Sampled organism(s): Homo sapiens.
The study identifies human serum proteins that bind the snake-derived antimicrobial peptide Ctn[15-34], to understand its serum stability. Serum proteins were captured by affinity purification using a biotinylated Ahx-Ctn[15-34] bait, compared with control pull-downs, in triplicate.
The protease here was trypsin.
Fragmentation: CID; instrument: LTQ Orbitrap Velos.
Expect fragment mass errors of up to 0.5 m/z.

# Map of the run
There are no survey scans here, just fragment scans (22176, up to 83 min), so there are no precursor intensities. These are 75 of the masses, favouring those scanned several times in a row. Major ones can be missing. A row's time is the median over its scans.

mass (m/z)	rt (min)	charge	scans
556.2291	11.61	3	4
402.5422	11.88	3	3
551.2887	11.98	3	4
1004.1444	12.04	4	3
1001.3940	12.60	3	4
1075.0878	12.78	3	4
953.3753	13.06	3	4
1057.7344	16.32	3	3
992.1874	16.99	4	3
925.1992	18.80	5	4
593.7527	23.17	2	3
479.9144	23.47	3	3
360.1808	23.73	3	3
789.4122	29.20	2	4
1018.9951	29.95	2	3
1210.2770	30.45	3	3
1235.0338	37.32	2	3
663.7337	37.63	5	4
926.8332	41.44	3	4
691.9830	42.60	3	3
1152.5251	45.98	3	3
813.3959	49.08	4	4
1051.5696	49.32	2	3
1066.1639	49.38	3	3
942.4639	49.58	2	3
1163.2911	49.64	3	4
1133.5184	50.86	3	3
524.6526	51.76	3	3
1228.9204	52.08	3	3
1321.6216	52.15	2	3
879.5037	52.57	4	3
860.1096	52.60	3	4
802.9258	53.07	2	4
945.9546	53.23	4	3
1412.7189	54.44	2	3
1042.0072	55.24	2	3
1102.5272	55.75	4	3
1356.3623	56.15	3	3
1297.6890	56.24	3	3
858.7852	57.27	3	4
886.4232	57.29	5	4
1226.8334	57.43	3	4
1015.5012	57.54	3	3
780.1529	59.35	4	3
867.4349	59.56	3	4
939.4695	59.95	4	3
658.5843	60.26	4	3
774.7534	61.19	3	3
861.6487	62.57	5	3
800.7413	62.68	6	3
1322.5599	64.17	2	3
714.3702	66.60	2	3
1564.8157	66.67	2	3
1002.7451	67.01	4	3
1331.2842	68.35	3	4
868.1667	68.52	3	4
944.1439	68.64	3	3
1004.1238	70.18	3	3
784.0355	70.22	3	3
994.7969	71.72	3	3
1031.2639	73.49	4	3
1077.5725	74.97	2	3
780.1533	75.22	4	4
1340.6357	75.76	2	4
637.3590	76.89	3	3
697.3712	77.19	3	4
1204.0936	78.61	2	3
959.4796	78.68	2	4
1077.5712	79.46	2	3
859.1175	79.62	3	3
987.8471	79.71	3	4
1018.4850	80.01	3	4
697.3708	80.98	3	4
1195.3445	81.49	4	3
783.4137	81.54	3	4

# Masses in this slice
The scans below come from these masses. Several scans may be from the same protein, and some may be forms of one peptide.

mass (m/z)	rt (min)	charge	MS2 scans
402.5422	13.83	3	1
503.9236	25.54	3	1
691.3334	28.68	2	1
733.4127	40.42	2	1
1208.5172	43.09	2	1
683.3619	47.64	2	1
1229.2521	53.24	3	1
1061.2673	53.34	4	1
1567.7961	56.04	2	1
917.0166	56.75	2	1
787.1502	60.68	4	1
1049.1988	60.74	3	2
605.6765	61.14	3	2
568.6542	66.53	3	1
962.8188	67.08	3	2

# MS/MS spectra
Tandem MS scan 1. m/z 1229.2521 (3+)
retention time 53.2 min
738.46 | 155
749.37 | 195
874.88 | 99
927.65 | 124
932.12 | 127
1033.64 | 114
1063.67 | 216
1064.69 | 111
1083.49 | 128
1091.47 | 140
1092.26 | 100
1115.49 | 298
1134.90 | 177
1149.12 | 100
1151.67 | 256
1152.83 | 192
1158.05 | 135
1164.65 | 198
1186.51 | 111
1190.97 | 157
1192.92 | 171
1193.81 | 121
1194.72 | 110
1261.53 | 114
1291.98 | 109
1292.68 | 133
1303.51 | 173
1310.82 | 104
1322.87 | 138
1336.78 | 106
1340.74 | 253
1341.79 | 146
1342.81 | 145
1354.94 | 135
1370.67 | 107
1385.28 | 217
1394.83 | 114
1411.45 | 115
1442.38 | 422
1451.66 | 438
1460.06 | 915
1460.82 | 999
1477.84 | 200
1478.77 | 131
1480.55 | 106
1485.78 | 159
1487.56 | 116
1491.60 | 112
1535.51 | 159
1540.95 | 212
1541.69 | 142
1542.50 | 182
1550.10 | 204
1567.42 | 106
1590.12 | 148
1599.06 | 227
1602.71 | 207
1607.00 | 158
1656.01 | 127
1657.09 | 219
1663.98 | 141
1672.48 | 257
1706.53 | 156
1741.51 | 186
Labelled peaks: 749.37: b6-17 | 927.65: y17^2+ | 1063.67: y11 | 1064.69: y11 isotope | 1091.47: y20^2+ | 1115.49: y30^3+ | 1149.12: y21^2+ | 1292.68: y24^2+ | 1340.74: y13 | 1341.79: y13 isotope | 1370.67: b12-18 | 1385.28: b23^2+ | 1442.38: b25^2+ | 1451.66: y27-18^2+ or y27-17^2+ | 1460.06: y27^2+ | 1477.84: y14 | 1478.77: y14 isotope | 1485.78: b26^2+ or b13-18 | 1550.10: b27^2+ | 1599.06: y29^2+ | 1602.71: b14 | 1607.00: b28^2+ | 1672.48: y30^2+ | 1741.51: b31^2+
Hits:
1. NVQFNYPHTSVTDVTQN(deam)NFHNYFGGSEIVVAGK picked at isotope +1: 45%
2. NVQFNYPHTSVTDVTQNN(deam)FHNYFGGSEIVVAGK picked at isotope +1: 40%

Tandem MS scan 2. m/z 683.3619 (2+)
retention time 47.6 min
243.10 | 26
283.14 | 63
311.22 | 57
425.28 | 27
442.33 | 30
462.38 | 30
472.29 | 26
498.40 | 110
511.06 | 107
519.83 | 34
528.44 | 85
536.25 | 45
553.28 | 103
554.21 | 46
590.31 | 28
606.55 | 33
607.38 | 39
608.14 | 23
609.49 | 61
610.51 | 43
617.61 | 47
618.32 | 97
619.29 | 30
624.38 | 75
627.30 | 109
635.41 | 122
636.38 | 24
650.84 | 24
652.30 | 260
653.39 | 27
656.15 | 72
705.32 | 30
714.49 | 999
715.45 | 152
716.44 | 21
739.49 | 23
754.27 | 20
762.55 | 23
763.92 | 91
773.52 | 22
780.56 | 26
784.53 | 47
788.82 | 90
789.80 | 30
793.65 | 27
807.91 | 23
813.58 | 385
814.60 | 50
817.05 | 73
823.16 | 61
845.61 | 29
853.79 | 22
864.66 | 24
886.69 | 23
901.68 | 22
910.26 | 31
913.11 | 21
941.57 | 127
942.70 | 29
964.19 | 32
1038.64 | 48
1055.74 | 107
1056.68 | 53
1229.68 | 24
Labelled peaks: 283.14: a2 | 311.22: b2 | 425.28: b3 | 498.40: y4 | 528.44: y9^2+ | 536.25: b4-17 | 553.28: b4 | 554.21: b4 isotope | 609.49: y5-18 | 624.38: a5 | 627.30: y5 | 635.41: b5-17 | 636.38: b5-17 isotope | 652.30: b5 | 653.39: b5 isotope | 714.49: y6 | 715.45: y6 isotope | 739.49: b6 | 813.58: y7 | 814.60: y7 isotope | 941.57: y8 | 942.70: y8 isotope | 1038.64: y9-17 | 1055.74: y9 | 1056.68: y9 isotope
Hits:
1. FYNQVST(fo)PLLR: 85%

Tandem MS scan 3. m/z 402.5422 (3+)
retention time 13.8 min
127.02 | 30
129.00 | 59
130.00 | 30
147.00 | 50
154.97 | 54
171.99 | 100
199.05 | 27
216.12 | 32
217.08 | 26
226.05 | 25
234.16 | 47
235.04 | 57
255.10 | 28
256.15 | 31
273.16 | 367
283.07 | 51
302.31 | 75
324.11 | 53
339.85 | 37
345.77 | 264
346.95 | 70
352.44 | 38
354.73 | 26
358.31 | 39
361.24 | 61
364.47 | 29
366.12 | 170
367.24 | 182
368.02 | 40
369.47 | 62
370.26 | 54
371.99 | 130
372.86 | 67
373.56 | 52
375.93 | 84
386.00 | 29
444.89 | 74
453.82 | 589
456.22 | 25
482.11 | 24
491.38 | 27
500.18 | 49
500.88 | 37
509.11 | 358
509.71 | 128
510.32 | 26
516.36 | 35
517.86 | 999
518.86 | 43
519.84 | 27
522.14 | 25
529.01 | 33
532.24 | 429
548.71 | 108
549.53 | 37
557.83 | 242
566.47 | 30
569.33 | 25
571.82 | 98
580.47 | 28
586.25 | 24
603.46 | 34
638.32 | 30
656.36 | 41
Labelled peaks: 171.99: b2 | 453.82: y8^2+ | 517.86: y9^2+
Hits:
1. GNQDTSSQLKK: 98%

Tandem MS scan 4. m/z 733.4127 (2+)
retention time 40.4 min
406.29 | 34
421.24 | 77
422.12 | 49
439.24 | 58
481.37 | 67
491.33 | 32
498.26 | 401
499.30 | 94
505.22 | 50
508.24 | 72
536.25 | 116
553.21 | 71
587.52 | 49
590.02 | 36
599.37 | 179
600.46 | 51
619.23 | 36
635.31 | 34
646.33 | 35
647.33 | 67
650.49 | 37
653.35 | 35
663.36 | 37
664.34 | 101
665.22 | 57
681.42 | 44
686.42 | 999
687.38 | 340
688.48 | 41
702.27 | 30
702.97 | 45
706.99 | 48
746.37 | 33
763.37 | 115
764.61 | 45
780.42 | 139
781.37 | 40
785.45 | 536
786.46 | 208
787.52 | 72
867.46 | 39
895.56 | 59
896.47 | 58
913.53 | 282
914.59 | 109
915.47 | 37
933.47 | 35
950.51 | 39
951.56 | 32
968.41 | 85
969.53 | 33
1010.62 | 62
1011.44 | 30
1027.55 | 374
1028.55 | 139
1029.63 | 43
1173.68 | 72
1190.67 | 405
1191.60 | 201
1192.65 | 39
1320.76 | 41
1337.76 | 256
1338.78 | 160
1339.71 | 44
Labelled peaks: 421.24: b3-18 | 439.24: b3 | 481.37: y4-17 | 498.26: y4 | 499.30: y4 isotope | 536.25: b4-17 | 553.21: b4 | 599.37: y5 | 600.46: y5 isotope | 653.35: a5 | 663.36: b5-18 | 664.34: b5-17 | 665.22: b5-17 isotope | 681.42: b5 | 686.42: y6 | 687.38: y6 isotope | 763.37: b6-17 | 780.42: b6 | 781.37: b6 isotope | 785.45: y7 | 786.46: y7 isotope | 867.46: b7 | 895.56: y8-18 | 913.53: y8 | 914.59: y8 isotope | 950.51: b8-18 | 968.41: b8 | 969.53: b8 isotope | 1010.62: y9-17 | 1011.44: y9-17 isotope | 1027.55: y9 | 1028.55: y9 isotope | 1173.68: y10-17 | 1190.67: y10 | 1191.60: y10 isotope | 1320.76: y11-17 | 1337.76: y11 | 1338.78: y11 isotope
Hits:
1. KFYNQVSTPLLR: 99%

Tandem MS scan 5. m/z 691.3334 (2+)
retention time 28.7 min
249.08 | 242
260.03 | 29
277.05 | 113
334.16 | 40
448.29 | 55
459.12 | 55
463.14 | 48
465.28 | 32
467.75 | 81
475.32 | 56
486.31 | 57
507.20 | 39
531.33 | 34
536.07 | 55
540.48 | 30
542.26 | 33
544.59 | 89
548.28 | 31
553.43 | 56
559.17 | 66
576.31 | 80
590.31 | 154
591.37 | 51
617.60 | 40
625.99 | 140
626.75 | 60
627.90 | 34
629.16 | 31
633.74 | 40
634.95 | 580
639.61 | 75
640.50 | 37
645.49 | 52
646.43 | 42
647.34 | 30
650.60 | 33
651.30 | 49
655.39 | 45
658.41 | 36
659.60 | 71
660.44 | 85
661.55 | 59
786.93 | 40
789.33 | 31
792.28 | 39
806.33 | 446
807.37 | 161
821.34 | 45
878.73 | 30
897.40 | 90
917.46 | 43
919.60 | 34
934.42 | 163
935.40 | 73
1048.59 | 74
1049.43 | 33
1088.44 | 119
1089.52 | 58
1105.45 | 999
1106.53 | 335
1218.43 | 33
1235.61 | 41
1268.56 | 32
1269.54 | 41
Labelled peaks: 249.08: a2 | 277.05: b2 | 334.16: b3 | 448.29: b4 | 467.75: y8^2+ | 475.32: y4 | 548.28: a5 | 559.17: b5-17 | 576.31: b5 | 590.31: y5 | 591.37: y5 isotope | 625.99: y11-18^2+ | 634.95: y11^2+ | 789.33: y7-17 | 792.28: b7 | 806.33: y7 | 807.37: y7 isotope | 917.46: y8-17 | 934.42: y8 | 935.40: y8 isotope | 1048.59: y9 | 1049.43: y9 isotope | 1088.44: y10-17 | 1089.52: y10-17 isotope | 1105.45: y10 | 1106.53: y10 isotope | 1218.43: b11-17 | 1235.61: b11 | 1268.56: y11
Hits:
1. IYGNQDTS(fo)SQLK: 75%
2. IYGNQDTSS(fo)QLK: 15%

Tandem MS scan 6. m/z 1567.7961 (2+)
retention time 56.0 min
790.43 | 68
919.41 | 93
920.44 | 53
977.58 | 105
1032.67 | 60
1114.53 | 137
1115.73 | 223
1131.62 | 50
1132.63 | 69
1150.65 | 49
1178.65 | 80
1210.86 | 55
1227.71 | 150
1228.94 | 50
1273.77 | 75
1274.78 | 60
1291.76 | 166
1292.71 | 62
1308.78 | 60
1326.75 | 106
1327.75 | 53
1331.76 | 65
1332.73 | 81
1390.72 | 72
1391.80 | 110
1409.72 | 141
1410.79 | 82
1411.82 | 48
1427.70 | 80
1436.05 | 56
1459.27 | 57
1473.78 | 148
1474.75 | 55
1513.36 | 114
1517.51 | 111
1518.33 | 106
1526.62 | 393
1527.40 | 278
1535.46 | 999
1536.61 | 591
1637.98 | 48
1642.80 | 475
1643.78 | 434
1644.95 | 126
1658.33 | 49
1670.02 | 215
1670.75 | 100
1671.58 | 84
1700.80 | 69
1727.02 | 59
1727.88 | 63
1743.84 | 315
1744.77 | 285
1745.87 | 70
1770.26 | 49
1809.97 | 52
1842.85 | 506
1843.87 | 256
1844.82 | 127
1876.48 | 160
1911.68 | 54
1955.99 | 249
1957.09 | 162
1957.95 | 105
Labelled peaks: 790.43: y7 | 919.41: y8 | 920.44: y8 isotope | 1114.53: y10-17 | 1115.73: y20^2+ | 1131.62: y10 | 1150.65: a10 | 1178.65: b10 | 1291.76: b11 | 1292.71: b11 isotope | 1331.76: y12 | 1390.72: b12 | 1473.78: b13-18 | 1642.80: y15 | 1643.78: y15 isotope | 1743.84: y16 | 1744.77: y16 isotope | 1842.85: y17 | 1843.87: y17 isotope | 1955.99: y18 | 1957.09: y18 isotope
Hits:
1. SILQM(ox)SLDHHIVTPLTSLVIENEAGDER picked at isotope +1: 90%

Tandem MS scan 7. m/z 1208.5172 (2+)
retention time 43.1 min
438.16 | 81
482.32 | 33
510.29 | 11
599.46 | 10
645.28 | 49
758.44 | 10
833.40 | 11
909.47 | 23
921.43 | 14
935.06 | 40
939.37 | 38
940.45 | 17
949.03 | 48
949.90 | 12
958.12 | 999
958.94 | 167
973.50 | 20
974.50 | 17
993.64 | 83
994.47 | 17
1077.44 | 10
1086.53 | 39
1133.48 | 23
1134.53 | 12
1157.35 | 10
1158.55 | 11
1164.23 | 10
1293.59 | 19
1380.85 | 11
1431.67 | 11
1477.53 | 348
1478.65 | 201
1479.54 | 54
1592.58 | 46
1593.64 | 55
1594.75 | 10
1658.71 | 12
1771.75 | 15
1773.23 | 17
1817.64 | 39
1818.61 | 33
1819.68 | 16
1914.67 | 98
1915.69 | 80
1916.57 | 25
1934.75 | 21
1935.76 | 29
Labelled peaks: 482.32: y4 | 645.28: y5 | 909.47: y16^2+ | 939.37: b9 | 940.45: b9 isotope | 949.03: y17-18^2+ | 958.12: y17^2+ | 973.50: y9 | 993.64: y18^2+ | 1086.53: y20^2+ | 1133.48: y10 | 1134.53: y10 isotope | 1477.53: y13 | 1478.65: y13 isotope | 1592.58: y14 | 1593.64: y14 isotope | 1658.71: b16 | 1771.75: b17 | 1817.64: y16 | 1818.61: y16 isotope | 1914.67: y17 | 1915.69: y17 isotope | 1934.75: b18 | 1935.76: b18 isotope
Hits:
1. MLADAPPQDPSC(cam)C(cam)SGALYYGS(fo)K: 85%

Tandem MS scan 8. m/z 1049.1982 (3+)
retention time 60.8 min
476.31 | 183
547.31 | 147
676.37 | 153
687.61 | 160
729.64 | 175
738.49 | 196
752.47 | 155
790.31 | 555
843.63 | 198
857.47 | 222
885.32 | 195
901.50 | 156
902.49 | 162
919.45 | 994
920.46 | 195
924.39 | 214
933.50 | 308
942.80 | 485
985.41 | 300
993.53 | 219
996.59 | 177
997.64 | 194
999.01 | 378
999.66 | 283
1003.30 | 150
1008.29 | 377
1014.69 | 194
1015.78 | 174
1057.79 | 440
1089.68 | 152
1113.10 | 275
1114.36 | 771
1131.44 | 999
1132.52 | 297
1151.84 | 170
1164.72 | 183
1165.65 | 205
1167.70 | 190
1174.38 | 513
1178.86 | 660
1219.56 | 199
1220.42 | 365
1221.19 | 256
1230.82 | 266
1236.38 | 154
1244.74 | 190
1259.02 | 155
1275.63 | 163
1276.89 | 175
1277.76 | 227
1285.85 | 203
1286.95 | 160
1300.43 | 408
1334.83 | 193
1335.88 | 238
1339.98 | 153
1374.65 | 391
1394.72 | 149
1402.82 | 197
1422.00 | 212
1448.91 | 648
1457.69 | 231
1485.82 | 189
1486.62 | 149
Labelled peaks: 476.31: y4 | 547.31: y5 | 676.37: y6 | 738.49: b13^2+ | 790.31: y7 | 843.63: b15^2+ | 919.45: y8 | 920.46: y8 isotope | 999.01: b18-18^2+ | 1008.29: b18^2+ | 1057.79: b19^2+ | 1114.36: b20^2+ | 1131.44: y10 | 1132.52: y10 isotope | 1178.86: b21^2+ | 1244.74: y11 | 1275.63: b11 | 1300.43: b23^2+ | 1335.88: b24^2+ | 1374.65: b12 | 1422.00: b26^2+ | 1457.69: b13-18
Hits:
1. SILQMSLDHHIVTPLTS(fo)LVIENEAGDER: 30%
2. SILQMSLDHHIVT(fo)PLTSLVIENEAGDER: 25%
3. SILQMS(fo)LDHHIVTPLTSLVIENEAGDER: 15%
4. SILQMSLDHHIVTPLT(fo)SLVIENEAGDER: 10%

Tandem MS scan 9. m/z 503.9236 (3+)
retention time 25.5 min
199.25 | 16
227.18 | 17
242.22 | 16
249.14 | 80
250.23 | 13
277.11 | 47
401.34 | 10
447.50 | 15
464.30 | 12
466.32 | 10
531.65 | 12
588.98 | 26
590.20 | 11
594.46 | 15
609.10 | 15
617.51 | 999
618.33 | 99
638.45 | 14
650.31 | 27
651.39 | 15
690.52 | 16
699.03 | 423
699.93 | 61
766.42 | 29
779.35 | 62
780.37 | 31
Labelled peaks: 249.14: a2 | 277.11: b2 | 588.98: y10^2+ | 617.51: y11^2+ | 699.03: y12^2+
Hits:
1. IYGNQDT(fo)SSQLKK: 15%
2. IYGNQDTS(fo)SQLKK: 10%
3. IYGNQDTSS(fo)QLKK: 10%

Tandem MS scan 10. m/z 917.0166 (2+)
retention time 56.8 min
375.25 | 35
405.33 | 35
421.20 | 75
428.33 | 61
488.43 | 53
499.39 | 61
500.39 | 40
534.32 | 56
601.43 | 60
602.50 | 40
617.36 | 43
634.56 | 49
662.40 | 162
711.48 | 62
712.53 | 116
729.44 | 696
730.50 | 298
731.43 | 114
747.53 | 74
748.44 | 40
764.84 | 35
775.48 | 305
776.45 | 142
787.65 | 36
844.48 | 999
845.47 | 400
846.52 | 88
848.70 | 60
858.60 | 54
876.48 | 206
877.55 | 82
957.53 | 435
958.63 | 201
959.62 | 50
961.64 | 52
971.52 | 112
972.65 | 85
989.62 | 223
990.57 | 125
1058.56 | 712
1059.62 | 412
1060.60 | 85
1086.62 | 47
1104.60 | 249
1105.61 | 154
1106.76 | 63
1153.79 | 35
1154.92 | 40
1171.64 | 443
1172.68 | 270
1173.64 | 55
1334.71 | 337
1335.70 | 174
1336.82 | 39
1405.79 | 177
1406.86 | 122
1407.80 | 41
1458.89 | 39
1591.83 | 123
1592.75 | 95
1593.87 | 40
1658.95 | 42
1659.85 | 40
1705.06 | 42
Labelled peaks: 375.25: y3 | 428.33: b3 | 488.43: y4 | 499.39: b4 | 601.43: y5 | 662.40: b5 | 711.48: y6-18 | 729.44: y6 | 730.50: y6 isotope | 747.53: a6 | 775.48: b6 | 776.45: b6 isotope | 844.48: y7 | 845.47: y7 isotope | 858.60: b7-18 | 876.48: b7 | 877.55: b7 isotope | 957.53: y8 | 958.63: y8 isotope | 961.64: a8 | 971.52: b8-18 | 972.65: b8-18 isotope | 989.62: b8 | 990.57: b8 isotope | 1058.56: y9 | 1059.62: y9 isotope | 1086.62: b9-18 | 1104.60: b9 | 1105.61: b9 isotope | 1153.79: y10-18 | 1171.64: y10 | 1172.68: y10 isotope | 1334.71: y11 | 1335.70: y11 isotope | 1405.79: y12 | 1406.86: y12 isotope | 1458.89: b12 | 1591.83: y13 | 1592.75: y13 isotope | 1658.95: b14 | 1659.85: b14 isotope | 1705.06: y14
Hits:
1. KLWAYLTIN(deam)QLLAER: 99%

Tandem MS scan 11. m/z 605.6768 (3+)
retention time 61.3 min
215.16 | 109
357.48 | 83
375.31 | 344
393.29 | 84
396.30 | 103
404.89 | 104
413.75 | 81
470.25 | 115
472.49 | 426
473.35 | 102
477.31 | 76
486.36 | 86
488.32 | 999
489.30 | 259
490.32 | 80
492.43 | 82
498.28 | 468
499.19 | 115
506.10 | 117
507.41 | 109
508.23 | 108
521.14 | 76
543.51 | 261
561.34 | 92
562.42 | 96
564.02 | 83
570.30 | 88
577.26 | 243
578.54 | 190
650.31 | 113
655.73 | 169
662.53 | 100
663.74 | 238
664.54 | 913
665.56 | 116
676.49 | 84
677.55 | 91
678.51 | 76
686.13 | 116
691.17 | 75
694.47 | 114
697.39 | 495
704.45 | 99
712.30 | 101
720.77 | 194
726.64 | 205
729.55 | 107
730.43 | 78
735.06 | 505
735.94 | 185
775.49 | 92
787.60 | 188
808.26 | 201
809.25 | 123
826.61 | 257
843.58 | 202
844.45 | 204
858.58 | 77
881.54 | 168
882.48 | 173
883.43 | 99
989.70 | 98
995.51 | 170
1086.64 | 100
Relative to scan 10, this peptide measures about 18.01 Da lighter. Shared peaks include scan 10's b5, b6, b8, y3, y4 and y6. Moved by the same mass: scan 10's b9 to 1086.64, y7 to 826.61.
Labelled peaks: 375.31: y3 | 413.75: y7^2+ | 470.25: y8^2+ or y4-18 | 488.32: y4 | 489.30: y4 isotope | 521.14: y9^2+ | 662.53: b5 | 664.54: b11^2+ | 694.47: y12^2+ | 729.55: y6 | 775.49: b6 | 787.60: y13^2+ | 826.61: y7 | 844.45: y14^2+ | 858.58: b7-18 | 989.70: b8 | 1086.64: b9
Hits:
1. KLWAYLTIN(-nh3)QLLAER: 75%

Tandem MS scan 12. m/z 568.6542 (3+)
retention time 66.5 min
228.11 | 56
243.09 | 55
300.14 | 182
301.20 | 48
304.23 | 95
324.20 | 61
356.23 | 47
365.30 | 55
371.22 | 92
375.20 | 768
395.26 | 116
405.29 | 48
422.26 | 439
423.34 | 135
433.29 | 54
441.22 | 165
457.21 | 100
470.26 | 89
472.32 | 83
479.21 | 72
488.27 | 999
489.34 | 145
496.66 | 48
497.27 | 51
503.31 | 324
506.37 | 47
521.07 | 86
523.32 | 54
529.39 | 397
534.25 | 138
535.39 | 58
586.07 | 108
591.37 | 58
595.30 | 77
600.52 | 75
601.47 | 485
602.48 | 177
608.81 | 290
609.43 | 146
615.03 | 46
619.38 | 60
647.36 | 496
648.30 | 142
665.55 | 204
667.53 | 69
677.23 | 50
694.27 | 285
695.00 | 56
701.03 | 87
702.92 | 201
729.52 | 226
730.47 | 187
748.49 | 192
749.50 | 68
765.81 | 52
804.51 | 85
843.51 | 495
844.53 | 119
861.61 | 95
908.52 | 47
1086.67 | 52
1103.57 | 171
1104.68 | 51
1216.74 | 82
Relative to scan 10, this peptide measures about 129.08 Da lighter. Shared peaks include scan 10's y3, y4, y5 and y6.
Labelled peaks: 300.14: b2 | 304.23: y2 | 365.30: y6^2+ | 371.22: b3 | 375.20: y3 | 422.26: y7^2+ | 488.27: y4 | 489.34: y4 isotope | 506.37: a4 | 529.39: y9^2+ | 534.25: b4 | 535.39: b4 isotope | 586.07: y10^2+ | 601.47: y5 | 602.48: y5 isotope | 608.81: b10^2+ | 619.38: a5 | 647.36: b5 | 648.30: b5 isotope | 665.55: b11^2+ | 667.53: y11^2+ | 701.03: b12^2+ | 702.92: y12^2+ | 729.52: y6 | 748.49: b6 | 749.50: b6 isotope | 843.51: y7 | 844.53: y7 isotope | 861.61: b7 | 1103.57: b9 | 1104.68: b9 isotope | 1216.74: b10
Hits:
1. LWAYLTINQLLAER: 99%

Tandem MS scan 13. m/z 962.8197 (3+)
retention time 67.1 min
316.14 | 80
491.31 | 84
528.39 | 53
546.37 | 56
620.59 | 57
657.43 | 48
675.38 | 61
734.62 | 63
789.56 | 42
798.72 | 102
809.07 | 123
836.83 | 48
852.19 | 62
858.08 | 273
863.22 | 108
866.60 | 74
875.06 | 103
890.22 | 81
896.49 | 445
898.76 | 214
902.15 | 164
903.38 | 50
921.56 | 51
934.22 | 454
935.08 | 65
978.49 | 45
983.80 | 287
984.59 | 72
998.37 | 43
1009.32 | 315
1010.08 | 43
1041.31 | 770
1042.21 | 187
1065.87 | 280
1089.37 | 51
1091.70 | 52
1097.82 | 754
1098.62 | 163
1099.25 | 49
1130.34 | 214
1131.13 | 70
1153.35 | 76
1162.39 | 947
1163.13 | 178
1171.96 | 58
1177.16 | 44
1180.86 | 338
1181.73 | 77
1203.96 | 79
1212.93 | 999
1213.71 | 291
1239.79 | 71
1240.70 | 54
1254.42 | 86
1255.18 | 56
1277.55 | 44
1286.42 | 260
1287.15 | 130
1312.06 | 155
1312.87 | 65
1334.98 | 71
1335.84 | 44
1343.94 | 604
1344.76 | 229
Labelled peaks: 491.31: y4 | 675.38: b6-18 | 734.62: y12^2+ | 798.72: y13^2+ | 809.07: y21^3+ | 858.08: y22^3+ | 863.22: y14^2+ | 896.49: y23^3+ | 898.76: y15^2+ | 921.56: b8 | 934.22: y16^2+ | 983.80: y17^2+ | 1041.31: y18^2+ | 1091.70: b10 | 1097.82: y19^2+ | 1162.39: y20^2+ or b11 | 1212.93: y21^2+ | 1239.79: y10 | 1240.70: y10 isotope | 1286.42: y22^2+ | 1343.94: y23^2+
Hits:
1. SLDFTELDVAAEKIDRFM(ox)QAVTGWK: 99%

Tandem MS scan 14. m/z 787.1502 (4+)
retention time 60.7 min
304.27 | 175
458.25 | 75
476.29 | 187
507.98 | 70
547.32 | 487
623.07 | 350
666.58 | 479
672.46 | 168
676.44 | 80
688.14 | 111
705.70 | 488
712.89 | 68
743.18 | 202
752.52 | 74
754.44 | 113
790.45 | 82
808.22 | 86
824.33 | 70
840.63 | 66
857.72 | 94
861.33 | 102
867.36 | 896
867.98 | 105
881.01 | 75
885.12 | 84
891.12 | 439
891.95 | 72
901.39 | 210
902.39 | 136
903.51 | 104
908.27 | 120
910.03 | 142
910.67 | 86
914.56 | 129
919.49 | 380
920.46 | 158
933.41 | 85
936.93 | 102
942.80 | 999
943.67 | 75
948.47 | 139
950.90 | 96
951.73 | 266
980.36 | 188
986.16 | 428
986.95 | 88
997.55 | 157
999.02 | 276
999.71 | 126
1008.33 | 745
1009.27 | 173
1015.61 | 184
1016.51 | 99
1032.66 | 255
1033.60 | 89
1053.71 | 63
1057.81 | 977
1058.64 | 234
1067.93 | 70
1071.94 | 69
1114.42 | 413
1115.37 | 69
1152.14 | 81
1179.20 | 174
Labelled peaks: 304.27: y2 | 458.25: y4-18 | 476.29: y4 | 547.32: y5 | 623.07: y11^2+ | 666.58: y12^2+ | 676.44: y6 | 705.70: b19^3+ | 752.52: b13^2+ | 790.45: y7 | 824.33: b22^3+ | 857.72: b15^2+ | 867.36: b23^3+ | 891.12: b24^3+ | 908.27: b16^2+ | 919.49: y8 | 920.46: y8 isotope | 942.80: b17-18^2+ | 951.73: b17^2+ | 1008.33: b18^2+ | 1032.66: y9 | 1033.60: y9 isotope | 1053.71: b9 | 1057.81: b19^2+ | 1114.42: b20^2+
Hits:
1. S(fo)ILQMSLDHHIVTPLTSLVIENEAGDER: 30%
2. SILQMS(fo)LDHHIVTPLTSLVIENEAGDER: 30%
3. SILQMSLDHHIVT(fo)PLTSLVIENEAGDER: 10%

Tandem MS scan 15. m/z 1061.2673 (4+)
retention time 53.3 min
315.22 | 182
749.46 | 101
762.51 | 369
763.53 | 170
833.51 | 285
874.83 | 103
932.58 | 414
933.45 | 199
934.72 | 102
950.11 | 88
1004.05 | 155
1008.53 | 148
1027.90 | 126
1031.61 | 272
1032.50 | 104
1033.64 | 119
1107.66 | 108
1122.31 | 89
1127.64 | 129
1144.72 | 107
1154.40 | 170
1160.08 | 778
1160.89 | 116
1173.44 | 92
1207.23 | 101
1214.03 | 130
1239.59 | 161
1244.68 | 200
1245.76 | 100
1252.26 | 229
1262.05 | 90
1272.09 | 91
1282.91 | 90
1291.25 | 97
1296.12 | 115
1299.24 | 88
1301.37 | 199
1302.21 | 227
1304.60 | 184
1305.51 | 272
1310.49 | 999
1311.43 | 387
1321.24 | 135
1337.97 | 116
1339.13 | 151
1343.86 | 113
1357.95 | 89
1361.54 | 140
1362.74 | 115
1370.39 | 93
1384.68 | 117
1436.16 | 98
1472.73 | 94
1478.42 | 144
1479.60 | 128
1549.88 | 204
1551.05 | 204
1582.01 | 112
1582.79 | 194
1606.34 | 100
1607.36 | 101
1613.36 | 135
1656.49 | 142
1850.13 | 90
Labelled peaks: 315.22: y3 | 749.46: b6-17 | 762.51: y7 | 763.53: y7 isotope | 833.51: y8 | 932.58: y9 | 933.45: y9 isotope | 950.11: y18^2+ | 1031.61: y10 | 1032.50: y10 isotope | 1033.64: b27^3+ | 1127.64: y11-17 or y31^3+ | 1144.72: y11 | 1214.03: y33^3+ | 1252.26: y34^3+ | 1302.21: b22-18^2+ | 1343.86: y36^3+ or y13-17 | 1370.39: y25^2+ | 1384.68: b23^2+ | 1478.42: y27^2+ | 1549.88: b27^2+ | 1606.34: b28^2+
Hits:
1. NVQFNYPHTSVTDVTQNNFHNYFGGSEIVVAGKFDPAK: 90%

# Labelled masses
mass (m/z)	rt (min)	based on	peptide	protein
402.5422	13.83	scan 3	GNQDTSSQLKK	ITIH2
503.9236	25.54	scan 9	IYGNQDT(fo)SSQLKK (only a guess)	ITIH2, if the peptide is right
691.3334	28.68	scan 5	IYGNQDTS(fo)SQLK (site uncertain)	ITIH2
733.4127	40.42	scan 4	KFYNQVSTPLLR	ITIH2
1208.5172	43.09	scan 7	MLADAPPQDPSC(cam)C(cam)SGALYYGS(fo)K	ITIH2
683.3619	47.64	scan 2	FYNQVST(fo)PLLR	ITIH2
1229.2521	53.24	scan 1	NVQFNYPHTSVTDVTQN(deam)NFHNYFGGSEIVVAGK picked at isotope +1 (uncertain)	ITIH2
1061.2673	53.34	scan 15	NVQFNYPHTSVTDVTQNNFHNYFGGSEIVVAGKFDPAK	ITIH2
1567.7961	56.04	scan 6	SILQM(ox)SLDHHIVTPLTSLVIENEAGDER picked at isotope +1	ITIH2
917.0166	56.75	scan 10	KLWAYLTIN(deam)QLLAER	ITIH2
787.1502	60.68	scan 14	S(fo)ILQMSLDHHIVTPLTSLVIENEAGDER (only a guess)	ITIH2, if the peptide is right
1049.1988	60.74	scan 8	SILQMSLDHHIVTPLTS(fo)LVIENEAGDER (site uncertain)	ITIH2
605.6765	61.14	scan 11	KLWAYLTIN(-nh3)QLLAER (uncertain)	ITIH2, if the peptide is right
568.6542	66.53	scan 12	LWAYLTINQLLAER	ITIH2
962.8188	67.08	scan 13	SLDFTELDVAAEKIDRFM(ox)QAVTGWK	AGT

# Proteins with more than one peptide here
- Scans 1, 2, 3, 4, 5, 6, 7, 8, 10, 12 and 15: 10 peptides of Inter-alpha-trypsin inhibitor heavy chain H2 (ITIH2, P19823). These scans cover residues 476-537, 582-596 and 611-660 of its 946 residues. Scans 9, 11 and 14 may belong here too.